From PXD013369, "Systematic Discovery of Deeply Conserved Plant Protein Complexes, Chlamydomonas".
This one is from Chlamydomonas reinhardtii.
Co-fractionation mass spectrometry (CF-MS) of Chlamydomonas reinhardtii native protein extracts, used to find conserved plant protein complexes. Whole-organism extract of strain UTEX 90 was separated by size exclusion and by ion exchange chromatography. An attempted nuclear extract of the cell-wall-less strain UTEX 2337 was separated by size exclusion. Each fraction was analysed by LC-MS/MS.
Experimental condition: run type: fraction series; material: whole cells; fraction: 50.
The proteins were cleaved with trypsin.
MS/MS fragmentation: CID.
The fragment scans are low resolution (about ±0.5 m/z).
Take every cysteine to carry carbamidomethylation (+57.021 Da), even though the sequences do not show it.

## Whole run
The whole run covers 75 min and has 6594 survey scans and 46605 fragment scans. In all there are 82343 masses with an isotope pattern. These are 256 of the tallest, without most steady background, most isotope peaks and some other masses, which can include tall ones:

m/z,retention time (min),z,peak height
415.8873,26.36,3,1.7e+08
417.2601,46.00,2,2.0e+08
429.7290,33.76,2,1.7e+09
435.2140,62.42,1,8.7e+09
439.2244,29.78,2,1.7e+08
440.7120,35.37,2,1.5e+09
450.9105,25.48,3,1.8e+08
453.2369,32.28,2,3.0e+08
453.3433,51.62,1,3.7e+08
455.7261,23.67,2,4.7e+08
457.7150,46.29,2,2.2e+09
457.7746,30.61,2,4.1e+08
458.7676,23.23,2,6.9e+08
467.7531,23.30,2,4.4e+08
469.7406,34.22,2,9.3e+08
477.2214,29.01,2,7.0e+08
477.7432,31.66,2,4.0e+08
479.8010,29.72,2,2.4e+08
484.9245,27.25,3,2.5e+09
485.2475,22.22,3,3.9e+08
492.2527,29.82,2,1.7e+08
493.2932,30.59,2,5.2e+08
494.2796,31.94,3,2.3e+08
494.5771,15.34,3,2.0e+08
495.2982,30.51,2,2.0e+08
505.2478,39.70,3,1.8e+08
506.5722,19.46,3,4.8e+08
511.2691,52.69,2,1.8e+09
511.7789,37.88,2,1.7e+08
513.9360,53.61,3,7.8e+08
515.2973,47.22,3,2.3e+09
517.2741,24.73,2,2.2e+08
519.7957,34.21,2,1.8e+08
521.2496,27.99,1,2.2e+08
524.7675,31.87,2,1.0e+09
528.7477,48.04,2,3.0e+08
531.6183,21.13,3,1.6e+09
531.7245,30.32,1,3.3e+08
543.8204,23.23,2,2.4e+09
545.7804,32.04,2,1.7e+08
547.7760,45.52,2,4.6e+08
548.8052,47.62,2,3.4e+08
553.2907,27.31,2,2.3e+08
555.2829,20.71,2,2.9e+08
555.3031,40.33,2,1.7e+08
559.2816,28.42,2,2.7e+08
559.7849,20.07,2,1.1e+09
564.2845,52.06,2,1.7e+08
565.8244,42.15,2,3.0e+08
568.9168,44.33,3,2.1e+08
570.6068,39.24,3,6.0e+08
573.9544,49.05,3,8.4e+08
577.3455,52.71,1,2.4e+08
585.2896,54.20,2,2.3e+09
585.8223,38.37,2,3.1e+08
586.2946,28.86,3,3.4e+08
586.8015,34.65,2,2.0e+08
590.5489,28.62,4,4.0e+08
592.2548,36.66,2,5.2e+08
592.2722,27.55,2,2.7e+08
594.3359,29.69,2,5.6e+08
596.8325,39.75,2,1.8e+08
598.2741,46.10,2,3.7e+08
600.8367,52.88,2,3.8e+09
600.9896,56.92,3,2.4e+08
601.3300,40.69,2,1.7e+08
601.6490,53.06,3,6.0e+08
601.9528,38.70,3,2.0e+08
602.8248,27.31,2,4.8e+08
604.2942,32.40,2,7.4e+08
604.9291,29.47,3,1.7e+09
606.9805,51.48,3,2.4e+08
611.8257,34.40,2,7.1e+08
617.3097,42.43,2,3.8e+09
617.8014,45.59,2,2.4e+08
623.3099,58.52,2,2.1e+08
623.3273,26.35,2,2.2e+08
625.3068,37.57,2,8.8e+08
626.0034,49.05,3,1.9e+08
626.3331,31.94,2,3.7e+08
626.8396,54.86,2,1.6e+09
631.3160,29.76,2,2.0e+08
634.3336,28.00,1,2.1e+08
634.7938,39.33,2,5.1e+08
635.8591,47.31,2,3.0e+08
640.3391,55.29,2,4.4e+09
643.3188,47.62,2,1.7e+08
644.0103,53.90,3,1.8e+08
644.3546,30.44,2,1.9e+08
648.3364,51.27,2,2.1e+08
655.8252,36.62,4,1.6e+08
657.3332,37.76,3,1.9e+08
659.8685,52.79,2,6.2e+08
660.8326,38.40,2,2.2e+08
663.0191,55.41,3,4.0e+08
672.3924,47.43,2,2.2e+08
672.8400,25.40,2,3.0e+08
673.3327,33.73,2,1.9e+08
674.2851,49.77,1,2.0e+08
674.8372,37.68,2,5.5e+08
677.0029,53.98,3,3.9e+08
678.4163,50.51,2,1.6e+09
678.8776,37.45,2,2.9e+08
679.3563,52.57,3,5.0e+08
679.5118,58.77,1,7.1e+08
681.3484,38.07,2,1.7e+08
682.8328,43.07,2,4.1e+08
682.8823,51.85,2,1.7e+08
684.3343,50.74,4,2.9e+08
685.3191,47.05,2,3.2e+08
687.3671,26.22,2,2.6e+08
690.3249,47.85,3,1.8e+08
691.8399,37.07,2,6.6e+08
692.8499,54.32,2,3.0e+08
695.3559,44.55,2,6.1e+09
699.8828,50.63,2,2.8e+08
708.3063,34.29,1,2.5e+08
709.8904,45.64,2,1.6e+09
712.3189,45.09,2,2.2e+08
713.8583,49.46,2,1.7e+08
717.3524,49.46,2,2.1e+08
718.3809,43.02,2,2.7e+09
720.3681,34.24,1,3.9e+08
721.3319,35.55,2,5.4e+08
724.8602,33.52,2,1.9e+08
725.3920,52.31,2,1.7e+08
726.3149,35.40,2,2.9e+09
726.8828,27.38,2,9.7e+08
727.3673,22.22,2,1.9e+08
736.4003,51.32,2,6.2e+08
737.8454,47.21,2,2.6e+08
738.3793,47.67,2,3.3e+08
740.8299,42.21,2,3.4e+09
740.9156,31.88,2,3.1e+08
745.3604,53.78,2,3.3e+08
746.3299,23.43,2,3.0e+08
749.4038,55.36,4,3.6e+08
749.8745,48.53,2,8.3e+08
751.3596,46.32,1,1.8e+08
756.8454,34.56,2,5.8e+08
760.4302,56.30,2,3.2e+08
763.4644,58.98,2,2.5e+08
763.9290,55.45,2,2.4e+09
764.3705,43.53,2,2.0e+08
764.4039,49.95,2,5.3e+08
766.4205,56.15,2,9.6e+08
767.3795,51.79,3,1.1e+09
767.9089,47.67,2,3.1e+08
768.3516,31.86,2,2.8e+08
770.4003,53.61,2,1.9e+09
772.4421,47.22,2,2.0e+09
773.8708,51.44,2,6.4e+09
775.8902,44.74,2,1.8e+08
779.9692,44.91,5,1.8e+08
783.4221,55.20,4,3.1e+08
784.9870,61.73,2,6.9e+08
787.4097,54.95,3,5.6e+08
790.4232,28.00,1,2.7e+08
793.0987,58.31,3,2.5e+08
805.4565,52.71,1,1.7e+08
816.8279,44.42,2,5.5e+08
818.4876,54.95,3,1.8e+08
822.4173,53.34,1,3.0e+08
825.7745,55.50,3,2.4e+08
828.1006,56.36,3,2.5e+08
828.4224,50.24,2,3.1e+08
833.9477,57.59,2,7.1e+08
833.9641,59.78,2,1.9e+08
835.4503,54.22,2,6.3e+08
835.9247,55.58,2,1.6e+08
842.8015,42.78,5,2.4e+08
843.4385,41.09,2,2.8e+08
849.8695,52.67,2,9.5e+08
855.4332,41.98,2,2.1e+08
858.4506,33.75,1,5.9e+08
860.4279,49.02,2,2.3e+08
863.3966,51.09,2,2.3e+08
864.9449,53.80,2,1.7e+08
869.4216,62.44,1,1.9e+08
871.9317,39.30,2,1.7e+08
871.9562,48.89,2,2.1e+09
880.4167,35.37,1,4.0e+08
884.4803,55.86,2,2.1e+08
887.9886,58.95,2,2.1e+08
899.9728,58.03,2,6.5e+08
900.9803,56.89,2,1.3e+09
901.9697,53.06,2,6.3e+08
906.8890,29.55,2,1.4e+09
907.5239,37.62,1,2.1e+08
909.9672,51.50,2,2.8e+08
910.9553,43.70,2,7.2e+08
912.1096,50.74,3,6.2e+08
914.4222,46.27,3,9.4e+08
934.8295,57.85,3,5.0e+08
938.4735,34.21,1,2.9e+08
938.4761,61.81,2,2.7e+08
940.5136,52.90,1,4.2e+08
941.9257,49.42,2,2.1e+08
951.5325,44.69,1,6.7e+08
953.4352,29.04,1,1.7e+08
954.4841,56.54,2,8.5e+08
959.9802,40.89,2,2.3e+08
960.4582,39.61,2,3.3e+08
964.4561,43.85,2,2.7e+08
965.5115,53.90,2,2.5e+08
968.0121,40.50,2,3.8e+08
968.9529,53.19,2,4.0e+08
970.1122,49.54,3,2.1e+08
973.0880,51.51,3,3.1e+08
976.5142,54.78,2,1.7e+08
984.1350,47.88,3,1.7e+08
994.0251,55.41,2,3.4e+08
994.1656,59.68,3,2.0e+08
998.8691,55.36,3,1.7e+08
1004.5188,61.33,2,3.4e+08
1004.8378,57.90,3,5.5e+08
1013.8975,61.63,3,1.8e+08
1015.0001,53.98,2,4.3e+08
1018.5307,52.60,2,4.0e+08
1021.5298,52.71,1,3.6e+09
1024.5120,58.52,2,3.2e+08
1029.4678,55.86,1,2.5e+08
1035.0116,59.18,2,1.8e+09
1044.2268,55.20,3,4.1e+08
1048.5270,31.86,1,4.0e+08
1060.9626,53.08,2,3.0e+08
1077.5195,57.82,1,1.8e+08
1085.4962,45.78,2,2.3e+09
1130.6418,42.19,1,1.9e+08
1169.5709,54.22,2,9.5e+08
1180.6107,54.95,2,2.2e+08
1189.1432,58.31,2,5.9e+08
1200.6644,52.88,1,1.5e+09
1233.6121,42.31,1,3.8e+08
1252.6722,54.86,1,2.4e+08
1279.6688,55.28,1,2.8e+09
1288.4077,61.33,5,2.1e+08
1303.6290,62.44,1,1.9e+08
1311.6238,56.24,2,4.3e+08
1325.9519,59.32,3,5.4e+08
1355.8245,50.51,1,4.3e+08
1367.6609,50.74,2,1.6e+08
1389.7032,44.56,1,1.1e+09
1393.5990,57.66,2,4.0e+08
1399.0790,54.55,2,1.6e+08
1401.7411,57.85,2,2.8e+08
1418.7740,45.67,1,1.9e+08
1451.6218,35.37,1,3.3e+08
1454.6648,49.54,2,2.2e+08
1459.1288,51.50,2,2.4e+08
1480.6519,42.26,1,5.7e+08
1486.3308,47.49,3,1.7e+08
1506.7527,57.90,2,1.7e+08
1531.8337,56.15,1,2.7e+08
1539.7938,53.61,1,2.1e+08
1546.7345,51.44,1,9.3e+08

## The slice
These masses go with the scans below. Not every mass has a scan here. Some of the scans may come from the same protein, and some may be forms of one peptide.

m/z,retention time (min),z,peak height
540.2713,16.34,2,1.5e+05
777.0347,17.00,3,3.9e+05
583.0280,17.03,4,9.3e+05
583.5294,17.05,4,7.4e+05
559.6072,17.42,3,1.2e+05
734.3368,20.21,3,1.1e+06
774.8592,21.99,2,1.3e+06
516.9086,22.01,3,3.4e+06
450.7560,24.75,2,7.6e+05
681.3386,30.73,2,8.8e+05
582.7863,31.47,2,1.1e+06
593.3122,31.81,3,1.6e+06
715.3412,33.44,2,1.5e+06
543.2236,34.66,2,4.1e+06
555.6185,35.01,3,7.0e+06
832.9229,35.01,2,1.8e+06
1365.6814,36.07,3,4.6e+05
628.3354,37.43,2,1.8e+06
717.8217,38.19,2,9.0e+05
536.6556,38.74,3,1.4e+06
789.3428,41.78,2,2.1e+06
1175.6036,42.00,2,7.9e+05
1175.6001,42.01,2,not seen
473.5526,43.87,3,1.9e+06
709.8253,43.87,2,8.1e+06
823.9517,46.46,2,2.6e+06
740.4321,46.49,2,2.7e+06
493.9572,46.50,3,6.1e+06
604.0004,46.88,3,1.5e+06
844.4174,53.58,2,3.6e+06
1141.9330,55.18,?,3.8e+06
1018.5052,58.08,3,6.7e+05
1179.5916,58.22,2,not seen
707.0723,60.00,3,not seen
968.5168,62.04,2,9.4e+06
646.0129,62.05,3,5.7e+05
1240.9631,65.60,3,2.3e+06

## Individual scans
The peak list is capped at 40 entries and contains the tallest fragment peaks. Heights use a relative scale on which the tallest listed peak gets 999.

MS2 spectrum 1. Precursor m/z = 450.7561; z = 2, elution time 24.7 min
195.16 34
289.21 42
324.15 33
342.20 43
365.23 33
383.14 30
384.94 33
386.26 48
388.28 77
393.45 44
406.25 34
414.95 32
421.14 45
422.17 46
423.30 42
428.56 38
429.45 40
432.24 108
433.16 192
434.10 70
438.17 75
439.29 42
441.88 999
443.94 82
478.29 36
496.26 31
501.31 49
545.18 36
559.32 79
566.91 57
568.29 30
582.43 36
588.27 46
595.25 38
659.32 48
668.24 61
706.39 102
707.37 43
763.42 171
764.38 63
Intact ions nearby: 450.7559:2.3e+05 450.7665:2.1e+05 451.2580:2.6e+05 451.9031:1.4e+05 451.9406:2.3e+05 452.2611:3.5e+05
Call: HGFLLGTR
Est. probability: 98%
Next best: none in contention
Protein: Photosystem II stability/assembly factor (CHLRE_06g273700v5, A0A2K3DNI1)
Peak labels: 195.16 b(2)+, 324.15 b(3)-H2O+, 342.20 b(3)+, 441.88 p-H2O++, 559.32 y(5)+, 568.29 b(5)+, 706.39 y(6)+, 707.37 y(6)+ 13C, 763.42 y(7)+, 764.38 y(7)+ 13C

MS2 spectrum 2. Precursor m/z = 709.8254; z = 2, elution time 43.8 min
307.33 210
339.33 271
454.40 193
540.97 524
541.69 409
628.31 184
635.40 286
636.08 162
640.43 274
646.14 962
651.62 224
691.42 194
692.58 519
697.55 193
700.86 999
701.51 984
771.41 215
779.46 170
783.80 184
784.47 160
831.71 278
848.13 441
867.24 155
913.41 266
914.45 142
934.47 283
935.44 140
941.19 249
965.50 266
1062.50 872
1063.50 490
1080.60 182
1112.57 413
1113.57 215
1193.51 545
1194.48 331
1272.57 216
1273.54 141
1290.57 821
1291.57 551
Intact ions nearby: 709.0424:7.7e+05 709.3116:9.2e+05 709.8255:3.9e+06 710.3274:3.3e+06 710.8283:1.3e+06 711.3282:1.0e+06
Call: KPMGAYMWFCK
Est. probability: 99%
Next best: none in contention
Protein: HMG box domain-containing protein (CHLRE_11g480950v5, A0A2K3D8P5)
Peak labels: 307.33 y(2)+, 339.33 b(3)-H2O+, 454.40 y(3)+, 640.43 y(4)+, 646.14 y(10)++, 700.86 p-H2O++, 771.41 y(5)+, 779.46 b(7)+, 934.47 y(6)+, 935.44 y(6)+ 13C, 965.50 b(8)+, 1062.50 y(8)+, 1063.50 y(8)+ 13C, 1112.57 b(9)+, 1113.57 b(9)+ 13C, 1193.51 y(9)+, 1194.48 y(9)+ 13C, 1272.57 b(10)+, 1290.57 y(10)+, 1291.57 y(10)+ 13C

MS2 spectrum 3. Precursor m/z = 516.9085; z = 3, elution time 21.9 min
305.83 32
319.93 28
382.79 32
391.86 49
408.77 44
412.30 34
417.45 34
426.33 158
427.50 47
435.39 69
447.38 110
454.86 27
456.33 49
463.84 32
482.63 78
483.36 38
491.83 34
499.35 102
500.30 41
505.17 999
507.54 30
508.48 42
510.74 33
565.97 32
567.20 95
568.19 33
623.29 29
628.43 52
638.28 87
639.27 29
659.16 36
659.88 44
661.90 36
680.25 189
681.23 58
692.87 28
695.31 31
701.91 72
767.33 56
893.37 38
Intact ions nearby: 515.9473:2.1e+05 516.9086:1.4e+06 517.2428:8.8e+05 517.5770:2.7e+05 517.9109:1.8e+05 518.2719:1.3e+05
Call: AHMAGVAGSSGEEAFK
Est. probability: 99%
Next best: none in contention
Protein: UBA domain-containing protein (CHLRE_01g030550v5, A0A2K3E6Q3)
Peak labels: 391.86 b(9)++, 426.33 b(10)-H2O++, 435.39 b(10)++, 447.38 y(9)-H2O++, 456.33 y(9)++, 463.84 b(11)++, 491.83 y(10)++, 567.20 b(6)+, 568.19 b(6)+ 13C, 623.29 y(5)+, 628.43 b(14)++, 638.28 b(7)+, 639.27 b(7)+ 13C, 680.25 y(6)+, 681.23 y(6)+ 13C, 695.31 b(8)+, 701.91 b(15)++, 767.33 y(7)+

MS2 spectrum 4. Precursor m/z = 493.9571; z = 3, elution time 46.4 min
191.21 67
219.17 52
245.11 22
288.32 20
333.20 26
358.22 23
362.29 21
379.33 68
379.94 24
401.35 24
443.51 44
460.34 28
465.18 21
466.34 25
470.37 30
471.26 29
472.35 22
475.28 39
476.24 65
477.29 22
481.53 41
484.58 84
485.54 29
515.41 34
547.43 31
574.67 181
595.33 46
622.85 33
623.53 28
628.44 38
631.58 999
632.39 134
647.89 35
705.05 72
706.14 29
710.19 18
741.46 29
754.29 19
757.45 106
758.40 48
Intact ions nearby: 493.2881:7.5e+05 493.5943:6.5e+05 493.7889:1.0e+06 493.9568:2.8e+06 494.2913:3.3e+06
Call: AFNYVKPISLLSK
Est. probability: 99%
Next best: none in contention
Protein: UBA domain-containing protein (CHLRE_01g030550v5, A0A2K3E6Q3)
Peak labels: 191.21 a(2)+, 219.17 b(2)+, 333.20 b(3)+, 362.29 b(6)++, 379.33 y(7)++, 460.34 y(4)+, 547.43 y(5)+, 574.67 y(10)++, 595.33 b(5)+, 631.58 y(11)++, 705.05 y(12)++, 757.45 y(7)+, 758.40 y(7)+ 13C

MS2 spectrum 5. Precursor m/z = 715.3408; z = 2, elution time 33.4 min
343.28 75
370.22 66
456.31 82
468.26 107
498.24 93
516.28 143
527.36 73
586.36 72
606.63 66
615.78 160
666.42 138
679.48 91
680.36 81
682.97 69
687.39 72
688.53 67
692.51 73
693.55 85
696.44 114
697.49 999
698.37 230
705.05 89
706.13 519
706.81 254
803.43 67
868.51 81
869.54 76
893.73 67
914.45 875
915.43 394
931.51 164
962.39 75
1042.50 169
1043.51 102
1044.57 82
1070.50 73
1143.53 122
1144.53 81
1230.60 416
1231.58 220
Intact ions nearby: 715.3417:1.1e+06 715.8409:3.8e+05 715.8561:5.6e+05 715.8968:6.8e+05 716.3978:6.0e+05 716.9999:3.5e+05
Call: AQSTQPYWYSAK
Est. probability: 99%
Next best: none in contention
Protein: ornithine carbamoyltransferase (CHLRE_12g489700v5, A8ILJ9)
Peak labels: 370.22 b(4)-H2O+, 468.26 y(4)+, 498.24 b(5)-H2O+, 516.28 b(5)+, 615.78 y(10)++, 706.13 p-H2O++, 914.45 y(7)+, 915.43 y(7)+ 13C, 962.39 b(8)+, 1042.50 y(8)+, 1043.51 y(8)+ 13C, 1143.53 y(9)+, 1144.53 y(9)+ 13C, 1230.60 y(10)+, 1231.58 y(10)+ 13C

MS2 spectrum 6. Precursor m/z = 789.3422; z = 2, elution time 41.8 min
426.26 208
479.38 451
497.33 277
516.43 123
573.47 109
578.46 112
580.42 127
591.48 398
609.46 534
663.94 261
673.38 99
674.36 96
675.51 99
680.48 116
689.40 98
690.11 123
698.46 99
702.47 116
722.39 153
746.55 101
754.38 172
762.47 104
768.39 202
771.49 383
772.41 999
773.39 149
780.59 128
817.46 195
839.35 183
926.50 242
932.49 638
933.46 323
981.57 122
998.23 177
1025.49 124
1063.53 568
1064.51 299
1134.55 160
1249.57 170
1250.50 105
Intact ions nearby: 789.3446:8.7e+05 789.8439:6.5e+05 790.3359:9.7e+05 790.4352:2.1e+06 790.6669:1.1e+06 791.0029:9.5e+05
Call: EAQDAMDDDADILR
Est. probability: 99%
Next best: none in contention
Protein: UBA domain-containing protein (CHLRE_01g030550v5, A0A2K3E6Q3)
Peak labels: 426.26 b(4)-H2O+, 497.33 b(5)-H2O+, 516.43 y(4)+, 689.40 y(12)++, 702.47 y(6)+, 780.59 p-H2O++, 817.46 y(7)+, 932.49 y(8)+, 933.46 y(8)+ 13C, 1063.53 y(9)+, 1064.51 y(9)+ 13C, 1134.55 y(10)+, 1249.57 y(11)+, 1250.50 y(11)+ 13C

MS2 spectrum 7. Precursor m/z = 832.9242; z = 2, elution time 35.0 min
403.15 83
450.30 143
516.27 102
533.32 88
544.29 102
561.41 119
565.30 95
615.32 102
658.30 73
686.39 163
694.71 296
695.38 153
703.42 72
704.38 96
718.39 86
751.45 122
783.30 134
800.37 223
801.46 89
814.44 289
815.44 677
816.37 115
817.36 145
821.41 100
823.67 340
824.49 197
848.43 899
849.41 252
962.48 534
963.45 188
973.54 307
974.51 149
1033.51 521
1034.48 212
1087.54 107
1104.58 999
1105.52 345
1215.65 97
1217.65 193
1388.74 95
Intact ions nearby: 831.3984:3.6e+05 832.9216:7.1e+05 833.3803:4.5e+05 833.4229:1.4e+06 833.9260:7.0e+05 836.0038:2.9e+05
Call: YLGNIAANPGEDKFR
Est. probability: 99%
Next best: none in contention
Protein: UBA domain-containing protein (CHLRE_01g030550v5, A0A2K3E6Q3)
Peak labels: 450.30 y(3)+, 533.32 a(5)+, 544.29 b(5)-NH3+, 561.41 b(5)+, 565.30 y(4)+, 615.32 b(6)-NH3+, 658.30 y(12)-NH3++, 686.39 b(7)-NH3+, 703.42 b(7)+, 751.45 y(6)+ or y(14)++, 800.37 b(8)-NH3+, 801.46 b(8)-NH3+ 13C, 817.36 b(8)+, 823.67 p-H2O++, 848.43 y(7)+, 849.41 y(7)+ 13C, 962.48 y(8)+, 963.45 y(8)+ 13C, 1033.51 y(9)+, 1034.48 y(9)+ 13C, 1087.54 y(10)-NH3+, 1104.58 y(10)+, 1105.52 y(10)+ 13C, 1215.65 b(12)+, 1217.65 y(11)+, 1388.74 y(13)+

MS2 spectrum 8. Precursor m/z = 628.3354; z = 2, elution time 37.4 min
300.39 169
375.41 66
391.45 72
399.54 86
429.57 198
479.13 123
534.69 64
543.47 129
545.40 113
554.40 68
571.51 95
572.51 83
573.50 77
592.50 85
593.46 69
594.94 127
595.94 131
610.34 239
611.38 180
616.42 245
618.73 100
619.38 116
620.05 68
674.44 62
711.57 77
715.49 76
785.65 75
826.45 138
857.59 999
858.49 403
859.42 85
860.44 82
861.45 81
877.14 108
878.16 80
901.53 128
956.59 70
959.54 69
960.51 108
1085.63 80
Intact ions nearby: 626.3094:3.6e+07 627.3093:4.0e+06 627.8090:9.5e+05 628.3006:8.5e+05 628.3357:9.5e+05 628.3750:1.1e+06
Call: GPTVDAVAAVAER
Est. probability: 90%
Next best: none in contention
Protein: Uncharacterized protein (CHLRE_02g144001v5, A0A2K3E3X1)
Peak labels: 375.41 y(3)+, 545.40 y(5)+, 616.42 y(6)+, 619.38 p-H2O++, 711.57 b(8)+, 715.49 y(7)+, 901.53 y(9)+

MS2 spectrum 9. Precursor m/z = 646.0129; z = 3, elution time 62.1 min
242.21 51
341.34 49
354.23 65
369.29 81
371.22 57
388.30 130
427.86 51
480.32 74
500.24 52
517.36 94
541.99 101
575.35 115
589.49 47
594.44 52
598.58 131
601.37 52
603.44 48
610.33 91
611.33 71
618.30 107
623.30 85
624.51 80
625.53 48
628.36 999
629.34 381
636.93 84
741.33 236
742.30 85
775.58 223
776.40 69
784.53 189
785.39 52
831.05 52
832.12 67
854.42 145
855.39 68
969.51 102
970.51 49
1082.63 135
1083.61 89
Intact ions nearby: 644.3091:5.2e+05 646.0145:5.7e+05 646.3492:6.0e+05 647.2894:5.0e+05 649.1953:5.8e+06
Call: VGVLPGAIDFLLTCGFEK
Est. probability: 90%
Next best: none in contention
Protein: UBA domain-containing protein (CHLRE_01g030550v5, A0A2K3E6Q3)
Peak labels: 341.34 a(4)+, 354.23 b(8)++, 369.29 b(4)+, 371.22 y(6)++, 427.86 y(7)++, 480.32 y(4)+, 541.99 b(11)++, 589.49 b(12)-H2O++, 594.44 b(7)+, 598.58 b(12)++, 623.30 y(5)-NH3+, 741.33 y(6)+, 742.30 y(6)+ 13C, 775.58 y(14)-H2O++, 784.53 y(14)++, 831.05 b(16)++, 832.12 y(15)-H2O++, 854.42 y(7)+, 855.39 y(7)+ 13C, 969.51 b(10)+, 970.51 b(10)+ 13C, 1082.63 b(11)+, 1083.61 b(11)+ 13C

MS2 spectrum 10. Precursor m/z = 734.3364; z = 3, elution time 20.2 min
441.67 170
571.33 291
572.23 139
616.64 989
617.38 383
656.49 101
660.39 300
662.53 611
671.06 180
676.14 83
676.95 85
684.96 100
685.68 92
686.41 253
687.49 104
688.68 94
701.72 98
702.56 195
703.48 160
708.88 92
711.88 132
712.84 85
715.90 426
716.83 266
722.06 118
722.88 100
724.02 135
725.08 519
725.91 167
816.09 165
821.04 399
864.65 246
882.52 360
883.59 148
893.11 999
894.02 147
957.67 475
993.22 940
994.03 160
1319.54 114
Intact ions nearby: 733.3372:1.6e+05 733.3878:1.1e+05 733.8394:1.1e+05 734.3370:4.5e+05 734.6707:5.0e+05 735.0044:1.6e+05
Call: SEAEGSGQDGGSKEPVDPVEAR
Est. probability: 90%
Next best: none in contention
Protein: UBA domain-containing protein (CHLRE_01g030550v5, A0A2K3E6Q3)
Peak labels: 571.33 y(5)+, 572.23 y(5)+ 13C, 660.39 b(14)++, 662.53 y(20)+++, 671.06 y(13)++, 686.41 y(6)+, 687.49 y(6)+ 13C, 708.88 b(15)++, 816.09 b(17)++, 821.04 y(16)++, 864.65 y(17)++ or b(18)++, 882.52 y(8)+, 883.59 y(8)+ 13C, 893.11 y(18)++, 957.67 y(19)++, 993.22 y(20)++, 1319.54 b(14)+

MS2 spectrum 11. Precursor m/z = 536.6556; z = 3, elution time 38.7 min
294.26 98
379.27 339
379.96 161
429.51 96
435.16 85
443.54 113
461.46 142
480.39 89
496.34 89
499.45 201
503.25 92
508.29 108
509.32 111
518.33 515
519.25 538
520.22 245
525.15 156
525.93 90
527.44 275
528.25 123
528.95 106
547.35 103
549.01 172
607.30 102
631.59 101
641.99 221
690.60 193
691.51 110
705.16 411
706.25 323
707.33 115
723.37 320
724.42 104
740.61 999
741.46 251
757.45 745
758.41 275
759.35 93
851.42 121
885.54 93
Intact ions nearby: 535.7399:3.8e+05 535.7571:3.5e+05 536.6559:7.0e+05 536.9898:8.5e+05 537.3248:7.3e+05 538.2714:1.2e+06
Compared with scan 4, this peptide measures about 128.10 Da heavier. The peaks in common include scan 4's y(5)+, y(7)+, y(7)++ and y(12)++. Moved by the same mass: scan 4's b(5)+ to 723.37 (b(6)+ here).
Call: KAFNYVKPISLLSK
Est. probability: 95%
Next best: none in contention
Protein: UBA domain-containing protein (CHLRE_01g030550v5, A0A2K3E6Q3)
Peak labels: 379.27 y(7)++, 443.54 y(8)++, 547.35 y(5)+, 607.30 b(5)-NH3+, 631.59 y(11)++ or b(11)++, 705.16 y(12)++, 723.37 b(6)+, 724.42 b(6)+ 13C, 740.61 y(13)++, 757.45 y(7)+, 758.41 y(7)+ 13C, 851.42 b(7)+, 885.54 y(8)+

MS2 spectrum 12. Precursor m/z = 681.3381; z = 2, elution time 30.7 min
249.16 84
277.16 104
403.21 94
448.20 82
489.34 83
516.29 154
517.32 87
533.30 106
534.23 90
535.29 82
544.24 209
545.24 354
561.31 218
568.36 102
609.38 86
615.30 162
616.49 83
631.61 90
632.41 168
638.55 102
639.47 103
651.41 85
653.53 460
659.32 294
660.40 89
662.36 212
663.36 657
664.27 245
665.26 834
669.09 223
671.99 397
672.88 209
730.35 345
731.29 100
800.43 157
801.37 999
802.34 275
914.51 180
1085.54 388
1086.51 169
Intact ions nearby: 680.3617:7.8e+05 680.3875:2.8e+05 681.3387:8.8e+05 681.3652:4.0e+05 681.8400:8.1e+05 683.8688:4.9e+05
Relative to scan 7, this peptide measures about 303.17 Da lighter. The peaks in common include that scan's b(5)+. Moved by the same mass: that scan's y(7)+ to 545.24 (y(5)+ here), y(8)+ to 659.32 (y(6)+ here), y(9)+ to 730.35 (y(7)+ here), y(10)+ to 801.37 (y(8)+ here), y(13)+ to 1085.54 (y(11)+ here).
Call: YLGNIAANPGEDK
Est. probability: 99%
Next best: none in contention
Protein: UBA domain-containing protein (CHLRE_01g030550v5, A0A2K3E6Q3)
Peak labels: 249.16 a(2)+, 277.16 b(2)+, 448.20 y(4)+ or b(4)+, 533.30 a(5)+, 544.24 b(5)-NH3+, 545.24 y(5)+, 561.31 b(5)+, 615.30 b(6)-NH3+, 616.49 b(6)-NH3+ 13C, 632.41 b(6)+, 659.32 y(6)+, 660.40 y(6)+ 13C, 671.99 p-H2O++, 730.35 y(7)+, 731.29 y(7)+ 13C, 800.43 b(8)-NH3+, 801.37 y(8)+, 802.34 y(8)+ 13C, 914.51 y(9)+ or b(9)+, 1085.54 y(11)+, 1086.51 y(11)+ 13C

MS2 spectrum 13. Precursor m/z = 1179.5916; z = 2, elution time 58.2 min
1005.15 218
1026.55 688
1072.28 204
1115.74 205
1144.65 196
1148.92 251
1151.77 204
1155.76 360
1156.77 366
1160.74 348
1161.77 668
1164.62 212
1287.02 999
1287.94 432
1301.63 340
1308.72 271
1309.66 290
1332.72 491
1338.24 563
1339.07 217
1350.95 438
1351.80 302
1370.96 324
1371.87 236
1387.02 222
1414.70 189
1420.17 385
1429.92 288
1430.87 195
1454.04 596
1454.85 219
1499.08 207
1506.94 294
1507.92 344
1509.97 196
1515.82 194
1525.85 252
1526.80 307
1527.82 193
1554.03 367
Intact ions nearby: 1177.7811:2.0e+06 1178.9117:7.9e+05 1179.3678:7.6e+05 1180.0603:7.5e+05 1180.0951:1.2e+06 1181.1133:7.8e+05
Call: FLADPVAETLQFPAAFSSYQR
Est. probability: 75%
Next best: none in contention
Protein: R3H domain-containing protein (CHLRE_01g068742v5, A0A2K3E8H6), if the peptide is right
Peak labels: 1026.55 y(9)+, 1301.63 y(11)+, 1332.72 b(12)+, 1414.70 y(12)+, 1429.92 b(13)+, 1430.87 b(13)+ 13C, 1515.82 y(13)+

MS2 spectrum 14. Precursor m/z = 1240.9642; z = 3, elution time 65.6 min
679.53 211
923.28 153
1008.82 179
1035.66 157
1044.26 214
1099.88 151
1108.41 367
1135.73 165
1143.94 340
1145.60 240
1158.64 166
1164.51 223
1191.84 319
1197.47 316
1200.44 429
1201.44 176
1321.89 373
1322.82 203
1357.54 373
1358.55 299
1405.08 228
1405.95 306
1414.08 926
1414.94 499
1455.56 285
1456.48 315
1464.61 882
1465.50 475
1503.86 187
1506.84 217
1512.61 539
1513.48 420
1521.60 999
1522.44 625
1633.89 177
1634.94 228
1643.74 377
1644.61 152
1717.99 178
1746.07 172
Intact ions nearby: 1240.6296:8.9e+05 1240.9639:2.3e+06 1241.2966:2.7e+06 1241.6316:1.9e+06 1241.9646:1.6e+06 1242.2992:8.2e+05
Call: TDEALVMAADKVNMELLN(+0.98)GAGAALNEAITNPFFGVL
Est. probability: 65%
Next best: TDEALVMAADKVN(+0.98)MELLNGAGAALNEAITNPFFGVL - 15%
Protein: UBA domain-containing protein (CHLRE_01g030550v5, A0A2K3E6Q3), if the peptide is right
Peak labels (top candidate): 679.53 y(6)+, 923.28 b(17)++, 1008.82 b(19)++, 1035.66 b(20)-H2O++, 1108.41 b(22)++, 1143.94 b(23)++, 1145.60 b(11)+, 1191.84 b(24)-H2O++, 1200.44 b(24)++, 1321.89 y(12)+, 1322.82 y(12)+ 13C, 1357.54 b(27)++, 1414.08 b(28)++, 1464.61 b(29)++, 1521.60 b(30)++, 1633.89 y(16)+, 1634.94 b(32)-H2O++, 1643.74 b(32)++, 1746.07 b(34)++

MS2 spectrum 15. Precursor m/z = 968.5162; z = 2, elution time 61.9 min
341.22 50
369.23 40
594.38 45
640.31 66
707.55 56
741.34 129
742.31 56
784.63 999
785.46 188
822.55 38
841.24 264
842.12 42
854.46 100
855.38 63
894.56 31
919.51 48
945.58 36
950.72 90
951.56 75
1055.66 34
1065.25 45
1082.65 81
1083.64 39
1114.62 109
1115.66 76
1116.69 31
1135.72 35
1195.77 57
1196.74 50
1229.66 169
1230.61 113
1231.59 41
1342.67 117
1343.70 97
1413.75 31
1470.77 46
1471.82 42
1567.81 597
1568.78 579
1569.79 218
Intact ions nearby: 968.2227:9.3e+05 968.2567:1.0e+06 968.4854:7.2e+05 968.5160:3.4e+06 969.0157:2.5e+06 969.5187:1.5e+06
Same neutral mass as scan 9, in a different charge state and at about the same time. Recurring here: scan 9's b(4)+, b(7)+, b(11)+, y(6)+, y(7)+ and y(14)++.
Call: VGVLPGAIDFLLTCGFEK
Est. probability: 99%
Next best: none in contention
Protein: UBA domain-containing protein (CHLRE_01g030550v5, A0A2K3E6Q3)
Peak labels: 341.22 a(4)+, 369.23 b(4)+, 594.38 b(7)+, 640.31 y(5)+, 741.34 y(6)+, 742.31 y(6)+ 13C, 784.63 y(14)++, 822.55 b(9)+, 841.24 y(15)++, 854.46 y(7)+, 855.38 y(7)+ 13C, 1082.65 b(11)+, 1083.64 b(11)+ 13C, 1114.62 y(9)+, 1115.66 y(9)+ 13C, 1195.77 b(12)+, 1196.74 b(12)+ 13C, 1229.66 y(10)+, 1230.61 y(10)+ 13C, 1342.67 y(11)+, 1343.70 y(11)+ 13C, 1413.75 y(12)+, 1470.77 y(13)+, 1471.82 y(13)+ 13C, 1567.81 y(14)+, 1568.78 y(14)+ 13C

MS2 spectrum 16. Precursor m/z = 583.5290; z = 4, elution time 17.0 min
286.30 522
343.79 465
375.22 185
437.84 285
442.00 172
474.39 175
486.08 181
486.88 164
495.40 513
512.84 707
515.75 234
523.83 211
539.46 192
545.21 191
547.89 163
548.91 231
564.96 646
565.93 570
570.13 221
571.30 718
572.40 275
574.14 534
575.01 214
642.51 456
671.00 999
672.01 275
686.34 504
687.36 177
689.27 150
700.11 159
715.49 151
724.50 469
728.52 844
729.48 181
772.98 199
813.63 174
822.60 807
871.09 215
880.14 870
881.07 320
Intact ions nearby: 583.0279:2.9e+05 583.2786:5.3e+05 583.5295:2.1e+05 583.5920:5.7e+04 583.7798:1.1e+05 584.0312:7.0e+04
Call: KSEAEGSGQDGGSKEPVDPVEAR picked at isotope +2
Est. probability: 99%
Next best: none in contention
Protein: UBA domain-containing protein (CHLRE_01g030550v5, A0A2K3E6Q3)
Peak labels: 286.30 y(5)++, 343.79 y(6)++, 375.22 y(3)+, 437.84 b(9)++, 474.39 y(4)+, 495.40 b(10)++, 523.83 b(11)++, 545.21 b(5)+, 547.89 y(16)+++, 548.91 b(17)+++, 571.30 y(5)+, 572.40 y(5)+ 13C, 642.51 y(12)++, 671.00 y(13)++, 686.34 y(6)+, 687.36 y(6)+ 13C, 689.27 b(7)+, 715.49 b(15)-H2O++, 724.50 b(15)++, 728.52 y(14)++, 772.98 b(16)++, 822.60 b(17)++, 871.09 b(18)-H2O++, 880.14 b(18)++

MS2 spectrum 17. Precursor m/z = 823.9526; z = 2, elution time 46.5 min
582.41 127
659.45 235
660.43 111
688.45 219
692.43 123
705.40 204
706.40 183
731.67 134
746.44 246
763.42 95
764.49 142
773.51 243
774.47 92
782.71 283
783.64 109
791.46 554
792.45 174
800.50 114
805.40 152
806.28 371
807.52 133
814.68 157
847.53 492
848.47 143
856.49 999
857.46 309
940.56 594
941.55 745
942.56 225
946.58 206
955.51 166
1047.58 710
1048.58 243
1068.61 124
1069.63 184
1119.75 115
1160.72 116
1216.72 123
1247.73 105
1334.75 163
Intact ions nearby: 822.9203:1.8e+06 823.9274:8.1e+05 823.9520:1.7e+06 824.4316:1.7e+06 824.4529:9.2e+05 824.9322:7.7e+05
Call: AAGLSSITVTSDINAVK
Est. probability: 99%
Next best: none in contention
Protein: ornithine carbamoyltransferase (CHLRE_12g489700v5, A8ILJ9)
Peak labels: 582.41 b(7)-H2O+, 659.45 y(6)+, 660.43 y(6)+ 13C, 746.44 y(7)+, 800.50 b(9)+, 847.53 y(8)+, 848.47 y(8)+ 13C, 946.58 y(9)+, 1047.58 y(10)+, 1048.58 y(10)+ 13C, 1160.72 y(11)+, 1216.72 b(13)+, 1247.73 y(12)+, 1334.75 y(13)+

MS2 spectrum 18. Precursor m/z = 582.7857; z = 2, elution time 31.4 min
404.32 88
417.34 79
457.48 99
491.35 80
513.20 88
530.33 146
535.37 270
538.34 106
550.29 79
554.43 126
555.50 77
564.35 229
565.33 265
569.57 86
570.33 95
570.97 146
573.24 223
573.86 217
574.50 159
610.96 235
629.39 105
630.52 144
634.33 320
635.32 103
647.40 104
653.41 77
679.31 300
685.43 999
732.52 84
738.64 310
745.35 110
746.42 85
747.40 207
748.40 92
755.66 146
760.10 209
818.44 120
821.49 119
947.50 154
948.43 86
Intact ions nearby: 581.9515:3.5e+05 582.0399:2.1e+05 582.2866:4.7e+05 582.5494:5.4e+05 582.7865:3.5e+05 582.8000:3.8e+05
Call: TDEALVMAADK picked at isotope +1
Est. probability: 99%
Next best: none in contention
Protein: UBA domain-containing protein (CHLRE_01g030550v5, A0A2K3E6Q3)
Peak labels: 404.32 y(4)+, 417.34 b(4)+, 530.33 b(5)+, 535.37 y(5)+, 573.24 p-H2O++, 629.39 b(6)+, 634.33 y(6)+, 635.32 y(6)+ 13C, 747.40 y(7)+, 748.40 y(7)+ 13C, 818.44 y(8)+, 947.50 y(9)+, 948.43 y(9)+ 13C

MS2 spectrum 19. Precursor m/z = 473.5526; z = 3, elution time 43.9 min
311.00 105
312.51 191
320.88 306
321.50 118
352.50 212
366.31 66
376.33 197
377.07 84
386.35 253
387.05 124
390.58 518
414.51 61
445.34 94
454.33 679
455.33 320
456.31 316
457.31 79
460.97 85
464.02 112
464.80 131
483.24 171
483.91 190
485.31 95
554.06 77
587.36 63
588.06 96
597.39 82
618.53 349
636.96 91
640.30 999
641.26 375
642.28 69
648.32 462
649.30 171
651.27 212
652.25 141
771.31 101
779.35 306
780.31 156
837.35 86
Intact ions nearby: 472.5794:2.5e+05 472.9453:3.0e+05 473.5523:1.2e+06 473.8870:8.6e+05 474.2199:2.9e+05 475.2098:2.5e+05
Same neutral mass as scan 2, at another charge and at about the same time. Shared peaks include that scan's b(7)+, y(3)+, y(4)+ and y(5)+.
Call: KPMGAYMWFCK
Est. probability: 99%
Next best: none in contention
Protein: HMG box domain-containing protein (CHLRE_11g480950v5, A0A2K3D8P5)
Peak labels: 320.88 y(4)++, 386.35 y(5)++, 390.58 b(7)++, 454.33 y(3)+, 483.24 b(8)++, 485.31 b(5)+, 597.39 y(9)++, 636.96 b(10)++, 640.30 y(4)+, 641.26 y(4)+ 13C, 648.32 b(6)+, 649.30 b(6)+ 13C, 771.31 y(5)+, 779.35 b(7)+, 780.31 b(7)+ 13C

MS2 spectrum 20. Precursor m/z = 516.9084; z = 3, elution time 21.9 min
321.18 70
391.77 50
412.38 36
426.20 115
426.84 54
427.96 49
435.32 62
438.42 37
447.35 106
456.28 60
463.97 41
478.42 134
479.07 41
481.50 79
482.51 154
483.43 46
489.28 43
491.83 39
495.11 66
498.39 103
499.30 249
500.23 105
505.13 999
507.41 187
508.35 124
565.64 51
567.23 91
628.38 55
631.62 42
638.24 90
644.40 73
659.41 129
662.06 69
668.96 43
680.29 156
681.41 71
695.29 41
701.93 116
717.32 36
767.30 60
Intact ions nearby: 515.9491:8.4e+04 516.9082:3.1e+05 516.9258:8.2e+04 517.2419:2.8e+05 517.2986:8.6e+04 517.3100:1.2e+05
The same precursor as scan 3 and at about the same time. Shared peaks include scan 3's b(9)++, b(10)++, b(14)++, b(15)++, y(6)+, y(7)+, y(9)++ and y(10)++.
Call: AHMAGVAGSSGEEAFK
Est. probability: 99%
Next best: none in contention
Protein: UBA domain-containing protein (CHLRE_01g030550v5, A0A2K3E6Q3)
Peak labels: 391.77 b(9)++, 426.20 b(10)-H2O++, 435.32 b(10)++, 447.35 y(9)-H2O++, 456.28 y(9)++, 491.83 y(10)++, 567.23 b(6)+, 628.38 b(14)++, 638.24 b(7)+, 680.29 y(6)+, 681.41 y(6)+ 13C, 695.29 b(8)+, 701.93 b(15)++, 767.30 y(7)+

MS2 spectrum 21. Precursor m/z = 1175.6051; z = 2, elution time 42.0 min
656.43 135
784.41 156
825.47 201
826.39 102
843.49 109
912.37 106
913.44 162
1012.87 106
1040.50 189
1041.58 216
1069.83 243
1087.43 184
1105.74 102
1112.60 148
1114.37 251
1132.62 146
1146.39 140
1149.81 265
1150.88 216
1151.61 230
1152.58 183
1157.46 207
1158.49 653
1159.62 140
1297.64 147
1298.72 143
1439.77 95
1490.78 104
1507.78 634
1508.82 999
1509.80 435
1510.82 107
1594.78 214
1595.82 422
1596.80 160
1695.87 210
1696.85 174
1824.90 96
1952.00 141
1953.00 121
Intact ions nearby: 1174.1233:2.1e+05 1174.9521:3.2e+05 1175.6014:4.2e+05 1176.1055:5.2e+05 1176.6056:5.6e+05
Call: LVLEAETSPLEQQQQQQQPR
Est. probability: 99%
Next best: none in contention
Protein: Uncharacterized protein (CHLRE_02g144001v5, A0A2K3E3X1)
Peak labels: 656.43 y(5)+, 784.41 y(6)+, 825.47 b(8)-H2O+, 826.39 b(8)-H2O+ 13C, 843.49 b(8)+, 912.37 y(7)+ or a(9)+, 913.44 y(15)++, 1040.50 y(8)+, 1069.83 y(18)++, 1151.61 y(9)-NH3+, 1152.58 y(9)-NH3+ 13C, 1297.64 y(10)+, 1298.72 y(10)+ 13C, 1490.78 y(12)-NH3+, 1507.78 y(12)+, 1594.78 y(13)+, 1695.87 y(14)+, 1696.85 y(14)+ 13C, 1824.90 y(15)+

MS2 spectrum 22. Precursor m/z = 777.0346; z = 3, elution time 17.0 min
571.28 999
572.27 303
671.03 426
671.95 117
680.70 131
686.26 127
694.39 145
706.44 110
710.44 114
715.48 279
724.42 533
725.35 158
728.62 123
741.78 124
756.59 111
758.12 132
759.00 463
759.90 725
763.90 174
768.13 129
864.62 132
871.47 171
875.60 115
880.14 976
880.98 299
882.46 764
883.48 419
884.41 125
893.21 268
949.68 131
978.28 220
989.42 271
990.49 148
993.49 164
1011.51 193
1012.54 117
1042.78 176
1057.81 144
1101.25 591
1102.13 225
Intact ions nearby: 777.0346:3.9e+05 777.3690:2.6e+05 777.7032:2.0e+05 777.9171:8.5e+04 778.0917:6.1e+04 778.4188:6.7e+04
Against scan 10, this peptide measures about 128.09 Da heavier. Recurring here: that scan's y(5)+, y(6)+, y(8)+, y(13)++ and y(18)++. Shifted by that mass, divided by the ion's charge: that scan's b(14)++ to 724.42 (b(15)++ here), b(17)++ to 880.14 (b(18)++ here).
Call: KSEAEGSGQDGGSKEPVDPVEAR
Est. probability: 99%
Next best: none in contention
Protein: UBA domain-containing protein (CHLRE_01g030550v5, A0A2K3E6Q3)
Peak labels: 571.28 y(5)+, 572.27 y(5)+ 13C, 671.03 y(13)++, 686.26 y(6)+, 715.48 b(15)-H2O++, 724.42 b(15)++, 864.62 y(17)++, 880.14 b(18)++, 882.46 y(8)+, 883.48 y(8)+ 13C, 893.21 y(18)++, 978.28 b(20)++, 989.42 b(10)+, 990.49 b(10)+ 13C, 1011.51 y(9)+, 1012.54 y(9)+ 13C, 1042.78 b(21)++, 1057.81 y(21)++, 1101.25 y(22)++

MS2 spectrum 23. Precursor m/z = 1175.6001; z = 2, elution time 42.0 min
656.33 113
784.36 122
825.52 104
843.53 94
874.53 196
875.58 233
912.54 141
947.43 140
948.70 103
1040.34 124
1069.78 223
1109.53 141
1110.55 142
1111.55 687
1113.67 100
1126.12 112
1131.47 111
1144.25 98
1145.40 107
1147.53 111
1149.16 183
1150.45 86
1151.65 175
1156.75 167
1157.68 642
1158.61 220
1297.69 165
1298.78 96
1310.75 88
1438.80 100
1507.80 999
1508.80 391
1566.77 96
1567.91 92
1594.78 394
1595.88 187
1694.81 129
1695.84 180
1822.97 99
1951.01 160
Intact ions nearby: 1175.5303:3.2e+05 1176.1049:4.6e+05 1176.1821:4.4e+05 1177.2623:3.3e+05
Same precursor as scan 21 and at about the same time. Shared peaks include scan 21's b(8)+, y(5)+, y(6)+, y(10)+, y(12)+, y(13)+, y(14)+ and y(18)++.
Call: LVLEAETSPLEQQQQQQQPR
Est. probability: 99%
Next best: none in contention
Protein: Uncharacterized protein (CHLRE_02g144001v5, A0A2K3E3X1)
Peak labels: 656.33 y(5)+, 784.36 y(6)+, 825.52 b(8)-H2O+, 843.53 b(8)+, 912.54 y(7)+ or a(9)+, 948.70 y(16)++, 1069.78 y(18)++, 1297.69 y(10)+, 1298.78 y(10)+ 13C, 1310.75 b(12)+, 1438.80 b(13)+, 1507.80 y(12)+, 1508.80 y(12)+ 13C, 1566.77 b(14)+, 1567.91 b(14)+ 13C, 1594.78 y(13)+, 1595.88 y(13)+ 13C, 1694.81 b(15)+, 1695.84 y(14)+, 1822.97 b(16)+, 1951.01 b(17)+

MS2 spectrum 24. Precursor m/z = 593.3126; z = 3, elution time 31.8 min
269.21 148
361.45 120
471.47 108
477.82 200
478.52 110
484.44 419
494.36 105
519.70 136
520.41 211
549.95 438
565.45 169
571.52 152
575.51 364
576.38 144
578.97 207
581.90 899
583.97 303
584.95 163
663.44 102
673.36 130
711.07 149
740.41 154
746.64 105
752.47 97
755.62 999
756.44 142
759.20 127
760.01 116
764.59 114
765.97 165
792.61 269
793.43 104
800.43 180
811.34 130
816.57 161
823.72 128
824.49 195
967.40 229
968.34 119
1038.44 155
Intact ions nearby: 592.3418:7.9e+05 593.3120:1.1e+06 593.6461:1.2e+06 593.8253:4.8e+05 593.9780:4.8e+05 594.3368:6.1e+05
Call: MHAQNGILLHCLAATK
Est. probability: 99%
Next best: none in contention
Protein: ornithine carbamoyltransferase (CHLRE_12g489700v5, A8ILJ9)
Peak labels: 269.21 b(2)+, 663.44 y(6)+, 711.07 y(13)-H2O++, 752.47 b(7)+, 755.62 y(14)++, 765.97 b(14)++, 800.43 y(7)+, 816.57 b(15)++

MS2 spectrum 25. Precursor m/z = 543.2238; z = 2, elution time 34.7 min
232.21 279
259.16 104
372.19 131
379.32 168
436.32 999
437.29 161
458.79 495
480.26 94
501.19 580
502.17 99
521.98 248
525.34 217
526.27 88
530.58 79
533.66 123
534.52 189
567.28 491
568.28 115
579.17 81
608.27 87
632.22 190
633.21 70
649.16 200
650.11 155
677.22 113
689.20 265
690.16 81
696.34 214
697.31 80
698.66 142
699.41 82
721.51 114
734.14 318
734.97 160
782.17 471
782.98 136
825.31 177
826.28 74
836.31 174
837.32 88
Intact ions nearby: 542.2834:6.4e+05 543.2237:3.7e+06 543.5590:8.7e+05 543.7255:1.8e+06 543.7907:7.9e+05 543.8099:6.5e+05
Call: EMEEMGFGR
Est. probability: 99%
Next best: none in contention
Protein: UBA domain-containing protein (CHLRE_01g030550v5, A0A2K3E6Q3)
Peak labels: 232.21 y(2)+, 372.19 b(3)-H2O+, 379.32 y(3)+, 436.32 y(4)+, 437.29 y(4)+ 13C, 501.19 b(4)-H2O+, 502.17 b(4)-H2O+ 13C, 534.52 p-H2O++, 567.28 y(5)+, 568.28 y(5)+ 13C, 632.22 b(5)-H2O+, 633.21 b(5)-H2O+ 13C, 689.20 b(6)-H2O+, 690.16 b(6)-H2O+ 13C, 696.34 y(6)+, 697.31 y(6)+ 13C, 825.31 y(7)+, 836.31 b(7)-H2O+, 837.32 b(7)-H2O+ 13C

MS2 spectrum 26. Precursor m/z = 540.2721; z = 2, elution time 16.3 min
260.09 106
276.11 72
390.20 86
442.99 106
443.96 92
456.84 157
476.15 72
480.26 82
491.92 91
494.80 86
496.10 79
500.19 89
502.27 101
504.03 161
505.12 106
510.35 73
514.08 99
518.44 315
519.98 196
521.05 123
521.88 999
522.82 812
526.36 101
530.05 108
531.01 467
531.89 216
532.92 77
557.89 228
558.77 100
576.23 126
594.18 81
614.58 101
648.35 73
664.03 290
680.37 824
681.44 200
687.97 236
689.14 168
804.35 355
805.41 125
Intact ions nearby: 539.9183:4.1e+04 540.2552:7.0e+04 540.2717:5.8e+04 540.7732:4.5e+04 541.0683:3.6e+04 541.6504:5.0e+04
Call: FQDLADKDK
Est. probability: 99%
Next best: none in contention
Protein: HMG box domain-containing protein (CHLRE_11g480950v5, A0A2K3D8P5)
Peak labels: 276.11 b(2)+, 390.20 y(3)+, 476.15 a(4)+, 504.03 b(4)+, 531.01 p-H2O++, 576.23 y(5)+, 804.35 y(7)+, 805.41 y(7)+ 13C

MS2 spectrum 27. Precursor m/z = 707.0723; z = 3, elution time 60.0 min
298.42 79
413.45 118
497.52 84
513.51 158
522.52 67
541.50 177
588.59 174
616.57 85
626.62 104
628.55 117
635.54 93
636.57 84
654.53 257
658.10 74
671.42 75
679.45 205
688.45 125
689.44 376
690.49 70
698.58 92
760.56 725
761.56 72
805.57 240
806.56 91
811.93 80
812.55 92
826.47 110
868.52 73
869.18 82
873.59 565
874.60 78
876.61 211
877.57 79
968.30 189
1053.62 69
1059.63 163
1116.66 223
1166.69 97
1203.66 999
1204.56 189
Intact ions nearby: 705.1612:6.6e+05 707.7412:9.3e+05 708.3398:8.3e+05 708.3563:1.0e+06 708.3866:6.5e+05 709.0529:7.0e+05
Call: IAAQLMKPNYLAGLLDLFK
Est. probability: 90%
Next best: none in contention
Protein: Uncharacterized protein (CHLRE_17g701300v5, A0A2K3CNZ4)
Peak labels: 497.52 b(5)+, 522.52 y(4)+, 628.55 b(6)+, 635.54 y(5)+, 658.10 b(12)++, 805.57 y(7)+, 806.56 y(7)+ 13C, 811.93 y(14)++, 868.52 y(15)++, 876.61 y(8)+, 877.57 y(8)+ 13C, 968.30 y(17)++

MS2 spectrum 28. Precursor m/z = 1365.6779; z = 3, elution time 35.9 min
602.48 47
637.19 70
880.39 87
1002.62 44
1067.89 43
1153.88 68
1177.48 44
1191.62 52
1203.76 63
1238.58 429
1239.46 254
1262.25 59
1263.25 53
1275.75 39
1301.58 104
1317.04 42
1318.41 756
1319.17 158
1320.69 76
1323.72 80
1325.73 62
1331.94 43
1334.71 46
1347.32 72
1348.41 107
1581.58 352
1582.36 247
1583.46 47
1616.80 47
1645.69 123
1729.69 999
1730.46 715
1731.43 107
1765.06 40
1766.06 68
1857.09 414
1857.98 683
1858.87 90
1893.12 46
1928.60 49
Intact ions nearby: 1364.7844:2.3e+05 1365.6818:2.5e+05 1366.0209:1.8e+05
Call: no confident match

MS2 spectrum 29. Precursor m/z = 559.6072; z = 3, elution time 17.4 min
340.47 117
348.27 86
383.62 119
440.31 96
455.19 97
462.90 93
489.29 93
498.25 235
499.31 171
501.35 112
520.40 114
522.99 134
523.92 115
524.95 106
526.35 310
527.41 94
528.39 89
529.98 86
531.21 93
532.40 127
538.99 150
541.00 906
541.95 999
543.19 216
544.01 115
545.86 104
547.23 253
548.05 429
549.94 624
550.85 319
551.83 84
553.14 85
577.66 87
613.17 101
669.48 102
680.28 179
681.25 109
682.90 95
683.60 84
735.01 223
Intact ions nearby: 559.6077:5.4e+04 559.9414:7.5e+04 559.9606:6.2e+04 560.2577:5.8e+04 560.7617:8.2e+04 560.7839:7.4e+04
Call: KAHMAGVAGSSGEEAFK
Est. probability: 90%
Next best: none in contention
Protein: UBA domain-containing protein (CHLRE_01g030550v5, A0A2K3E6Q3)
Peak labels: 348.27 b(7)++ or y(3)-NH3+, 383.62 b(8)++, 541.00 y(11)++, 680.28 y(6)+

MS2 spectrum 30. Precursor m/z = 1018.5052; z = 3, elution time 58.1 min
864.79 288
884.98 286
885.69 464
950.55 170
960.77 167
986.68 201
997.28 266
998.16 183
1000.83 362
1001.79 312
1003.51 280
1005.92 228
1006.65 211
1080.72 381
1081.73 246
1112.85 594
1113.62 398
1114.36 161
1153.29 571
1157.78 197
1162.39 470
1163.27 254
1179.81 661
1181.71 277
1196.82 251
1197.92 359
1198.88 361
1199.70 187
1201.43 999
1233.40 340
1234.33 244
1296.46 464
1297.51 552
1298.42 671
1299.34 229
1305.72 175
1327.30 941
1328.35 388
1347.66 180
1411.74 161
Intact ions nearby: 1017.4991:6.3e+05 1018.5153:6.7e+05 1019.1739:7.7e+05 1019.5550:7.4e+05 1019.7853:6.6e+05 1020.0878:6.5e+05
Call: AVTSVEAAVNWLM(+15.99)DHDTDPGIDEPLLVK picked at isotope +2
Est. probability: 80%
Next best: AVTSVEAAVN(+0.98)WLM(+15.99)DHDTDPGIDEPLLVK picked at isotope +1 - 5%
Either deamidation, or the instrument picked a heavier isotope.
Protein: UBA domain-containing protein (CHLRE_01g030550v5, A0A2K3E6Q3)
Peak labels (top candidate): 986.68 b(18)++, 1080.72 y(10)+, 1081.73 y(10)+ 13C, 1112.85 y(19)++, 1162.39 y(20)++, 1197.92 y(21)++, 1233.40 y(22)++, 1296.46 y(12)+, 1297.51 y(23)++, 1411.74 y(13)+

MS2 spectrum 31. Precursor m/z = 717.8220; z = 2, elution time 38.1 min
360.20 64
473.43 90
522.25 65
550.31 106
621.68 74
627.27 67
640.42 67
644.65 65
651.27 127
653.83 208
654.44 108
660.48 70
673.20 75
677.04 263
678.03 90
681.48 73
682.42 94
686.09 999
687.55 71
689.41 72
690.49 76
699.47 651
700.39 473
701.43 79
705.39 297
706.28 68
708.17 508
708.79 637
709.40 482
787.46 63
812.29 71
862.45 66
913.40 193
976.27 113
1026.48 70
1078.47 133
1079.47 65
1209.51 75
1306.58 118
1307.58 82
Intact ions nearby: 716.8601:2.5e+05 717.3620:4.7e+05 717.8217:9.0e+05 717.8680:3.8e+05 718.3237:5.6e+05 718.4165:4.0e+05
Compared with scan 2, the neutral mass is about 15.99 Da heavier. Shared peaks include scan 2's y(4)+. Moved by the same mass, divided by the ion's charge: scan 2's y(5)+ to 787.46, y(8)+ to 1078.47, y(9)+ to 1209.51, y(10)+ to 1306.58, y(10)++ to 653.83.
Call: KPMGAYM(+15.99)WFCK
Est. probability: 99%
Next best: none in contention
Protein: HMG box domain-containing protein (CHLRE_11g480950v5, A0A2K3D8P5)
Peak labels: 640.42 y(4)+, 653.83 y(10)++, 708.79 p-H2O++, 787.46 y(5)+, 1078.47 y(8)+, 1079.47 y(8)+ 13C, 1209.51 y(9)+, 1306.58 y(10)+, 1307.58 y(10)+ 13C

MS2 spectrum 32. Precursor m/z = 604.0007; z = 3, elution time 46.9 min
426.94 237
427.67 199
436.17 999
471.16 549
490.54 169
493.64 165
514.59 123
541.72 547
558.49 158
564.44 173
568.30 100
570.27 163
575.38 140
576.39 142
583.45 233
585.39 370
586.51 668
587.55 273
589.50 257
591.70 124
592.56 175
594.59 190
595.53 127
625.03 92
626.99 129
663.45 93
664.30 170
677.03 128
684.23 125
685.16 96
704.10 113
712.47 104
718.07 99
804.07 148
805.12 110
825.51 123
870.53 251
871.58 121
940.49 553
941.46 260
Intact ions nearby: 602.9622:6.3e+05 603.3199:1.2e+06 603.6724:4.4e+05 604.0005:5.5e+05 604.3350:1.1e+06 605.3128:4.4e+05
Call: LGGHALYLDPNTIQLGK
Est. probability: 90%
Next best: none in contention
Protein: ornithine carbamoyltransferase (CHLRE_12g489700v5, A8ILJ9)
Peak labels: 436.17 b(5)+ or y(8)++, 471.16 b(9)++, 493.64 y(9)++, 558.49 y(5)+, 576.39 b(11)++, 626.99 b(12)++, 712.47 b(7)+, 804.07 b(15)++, 825.51 b(8)+, 870.53 y(8)+, 871.58 y(8)+ 13C, 940.49 b(9)+, 941.46 b(9)+ 13C

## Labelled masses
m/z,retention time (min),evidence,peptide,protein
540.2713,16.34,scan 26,FQDLADKDK,HMG box domain-containing protein (A0A2K3D8P5)
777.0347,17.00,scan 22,KSEAEGSGQDGGSKEPVDPVEAR,UBA domain-containing protein (A0A2K3E6Q3)
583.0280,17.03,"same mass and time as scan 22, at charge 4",KSEAEGSGQDGGSKEPVDPVEAR,UBA domain-containing protein (A0A2K3E6Q3)
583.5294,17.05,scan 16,KSEAEGSGQDGGSKEPVDPVEAR picked at isotope +2,UBA domain-containing protein (A0A2K3E6Q3)
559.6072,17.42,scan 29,KAHMAGVAGSSGEEAFK,UBA domain-containing protein (A0A2K3E6Q3)
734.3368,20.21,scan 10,SEAEGSGQDGGSKEPVDPVEAR,UBA domain-containing protein (A0A2K3E6Q3)
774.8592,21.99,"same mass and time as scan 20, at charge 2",AHMAGVAGSSGEEAFK,UBA domain-containing protein (A0A2K3E6Q3)
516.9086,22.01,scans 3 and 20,AHMAGVAGSSGEEAFK,UBA domain-containing protein (A0A2K3E6Q3)
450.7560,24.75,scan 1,HGFLLGTR,Photosystem II stability/assembly factor (A0A2K3DNI1)
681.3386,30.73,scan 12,YLGNIAANPGEDK,UBA domain-containing protein (A0A2K3E6Q3)
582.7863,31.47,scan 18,TDEALVMAADK picked at isotope +1,UBA domain-containing protein (A0A2K3E6Q3)
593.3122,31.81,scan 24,MHAQNGILLHCLAATK,ornithine carbamoyltransferase (A8ILJ9)
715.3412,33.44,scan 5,AQSTQPYWYSAK,ornithine carbamoyltransferase (A8ILJ9)
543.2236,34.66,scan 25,EMEEMGFGR,UBA domain-containing protein (A0A2K3E6Q3)
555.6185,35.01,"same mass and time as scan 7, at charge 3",YLGNIAANPGEDKFR,UBA domain-containing protein (A0A2K3E6Q3)
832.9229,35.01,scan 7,YLGNIAANPGEDKFR,UBA domain-containing protein (A0A2K3E6Q3)
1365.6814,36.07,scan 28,unlabelled,-
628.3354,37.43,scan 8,GPTVDAVAAVAER,Uncharacterized protein (A0A2K3E3X1)
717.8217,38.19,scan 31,KPMGAYM(+15.99)WFCK,HMG box domain-containing protein (A0A2K3D8P5)
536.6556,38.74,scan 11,KAFNYVKPISLLSK,UBA domain-containing protein (A0A2K3E6Q3)
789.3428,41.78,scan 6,EAQDAMDDDADILR,UBA domain-containing protein (A0A2K3E6Q3)
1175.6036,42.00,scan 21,LVLEAETSPLEQQQQQQQPR,Uncharacterized protein (A0A2K3E3X1)
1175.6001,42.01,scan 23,LVLEAETSPLEQQQQQQQPR,Uncharacterized protein (A0A2K3E3X1)
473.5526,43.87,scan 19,KPMGAYMWFCK,HMG box domain-containing protein (A0A2K3D8P5)
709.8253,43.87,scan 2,KPMGAYMWFCK,HMG box domain-containing protein (A0A2K3D8P5)
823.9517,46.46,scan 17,AAGLSSITVTSDINAVK,ornithine carbamoyltransferase (A8ILJ9)
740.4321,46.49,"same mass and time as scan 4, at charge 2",AFNYVKPISLLSK,UBA domain-containing protein (A0A2K3E6Q3)
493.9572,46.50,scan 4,AFNYVKPISLLSK,UBA domain-containing protein (A0A2K3E6Q3)
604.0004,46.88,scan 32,LGGHALYLDPNTIQLGK,ornithine carbamoyltransferase (A8ILJ9)
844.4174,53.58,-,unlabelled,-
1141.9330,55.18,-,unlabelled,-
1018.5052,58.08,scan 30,AVTSVEAAVNWLM(+15.99)DHDTDPGIDEPLLVK picked at isotope +2 (uncertain),UBA domain-containing protein (A0A2K3E6Q3)
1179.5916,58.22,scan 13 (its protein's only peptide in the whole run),FLADPVAETLQFPAAFSSYQR (uncertain),"R3H domain-containing protein (A0A2K3E8H6), if the peptide is right (rests on one peptide)"
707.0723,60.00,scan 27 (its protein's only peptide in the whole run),IAAQLMKPNYLAGLLDLFK,Uncharacterized protein (A0A2K3CNZ4) (rests on one peptide)
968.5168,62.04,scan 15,VGVLPGAIDFLLTCGFEK,UBA domain-containing protein (A0A2K3E6Q3)
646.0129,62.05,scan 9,VGVLPGAIDFLLTCGFEK,UBA domain-containing protein (A0A2K3E6Q3)
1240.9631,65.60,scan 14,TDEALVMAADKVNMELLN(+0.98)GAGAALNEAITNPFFGVL (uncertain),"UBA domain-containing protein (A0A2K3E6Q3), if the peptide is right"

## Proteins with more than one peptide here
- Scans 2, 19, 26 and 31: 2 peptides of HMG box domain-containing protein (CHLRE_11g480950v5, A0A2K3D8P5). These scans cover residues 81-91 and 128-136 of its 156 residues.
- Scans 3, 4, 6, 7, 9, 10, 11, 12, 15, 16, 18, 20, 22, 25, 29 and 30: 13 peptides of UBA domain-containing protein (CHLRE_01g030550v5, A0A2K3E6Q3). These scans cover residues 86-99, 148-156, 168-218, 331-344, 354-370, 379-393 and 406-434 of its 459 residues. Scan 14 may belong here too.
- Scans 5, 17, 24 and 32: 4 peptides of ornithine carbamoyltransferase (CHLRE_12g489700v5, A8ILJ9). These scans cover residues 39-50, 123-139, 254-270 and 347-362 of its 364 residues.
- Scans 8, 21 and 23: 2 peptides of Uncharacterized protein (CHLRE_02g144001v5, A0A2K3E3X1). These scans cover residues 677-689 and 711-730 of its 1303 residues.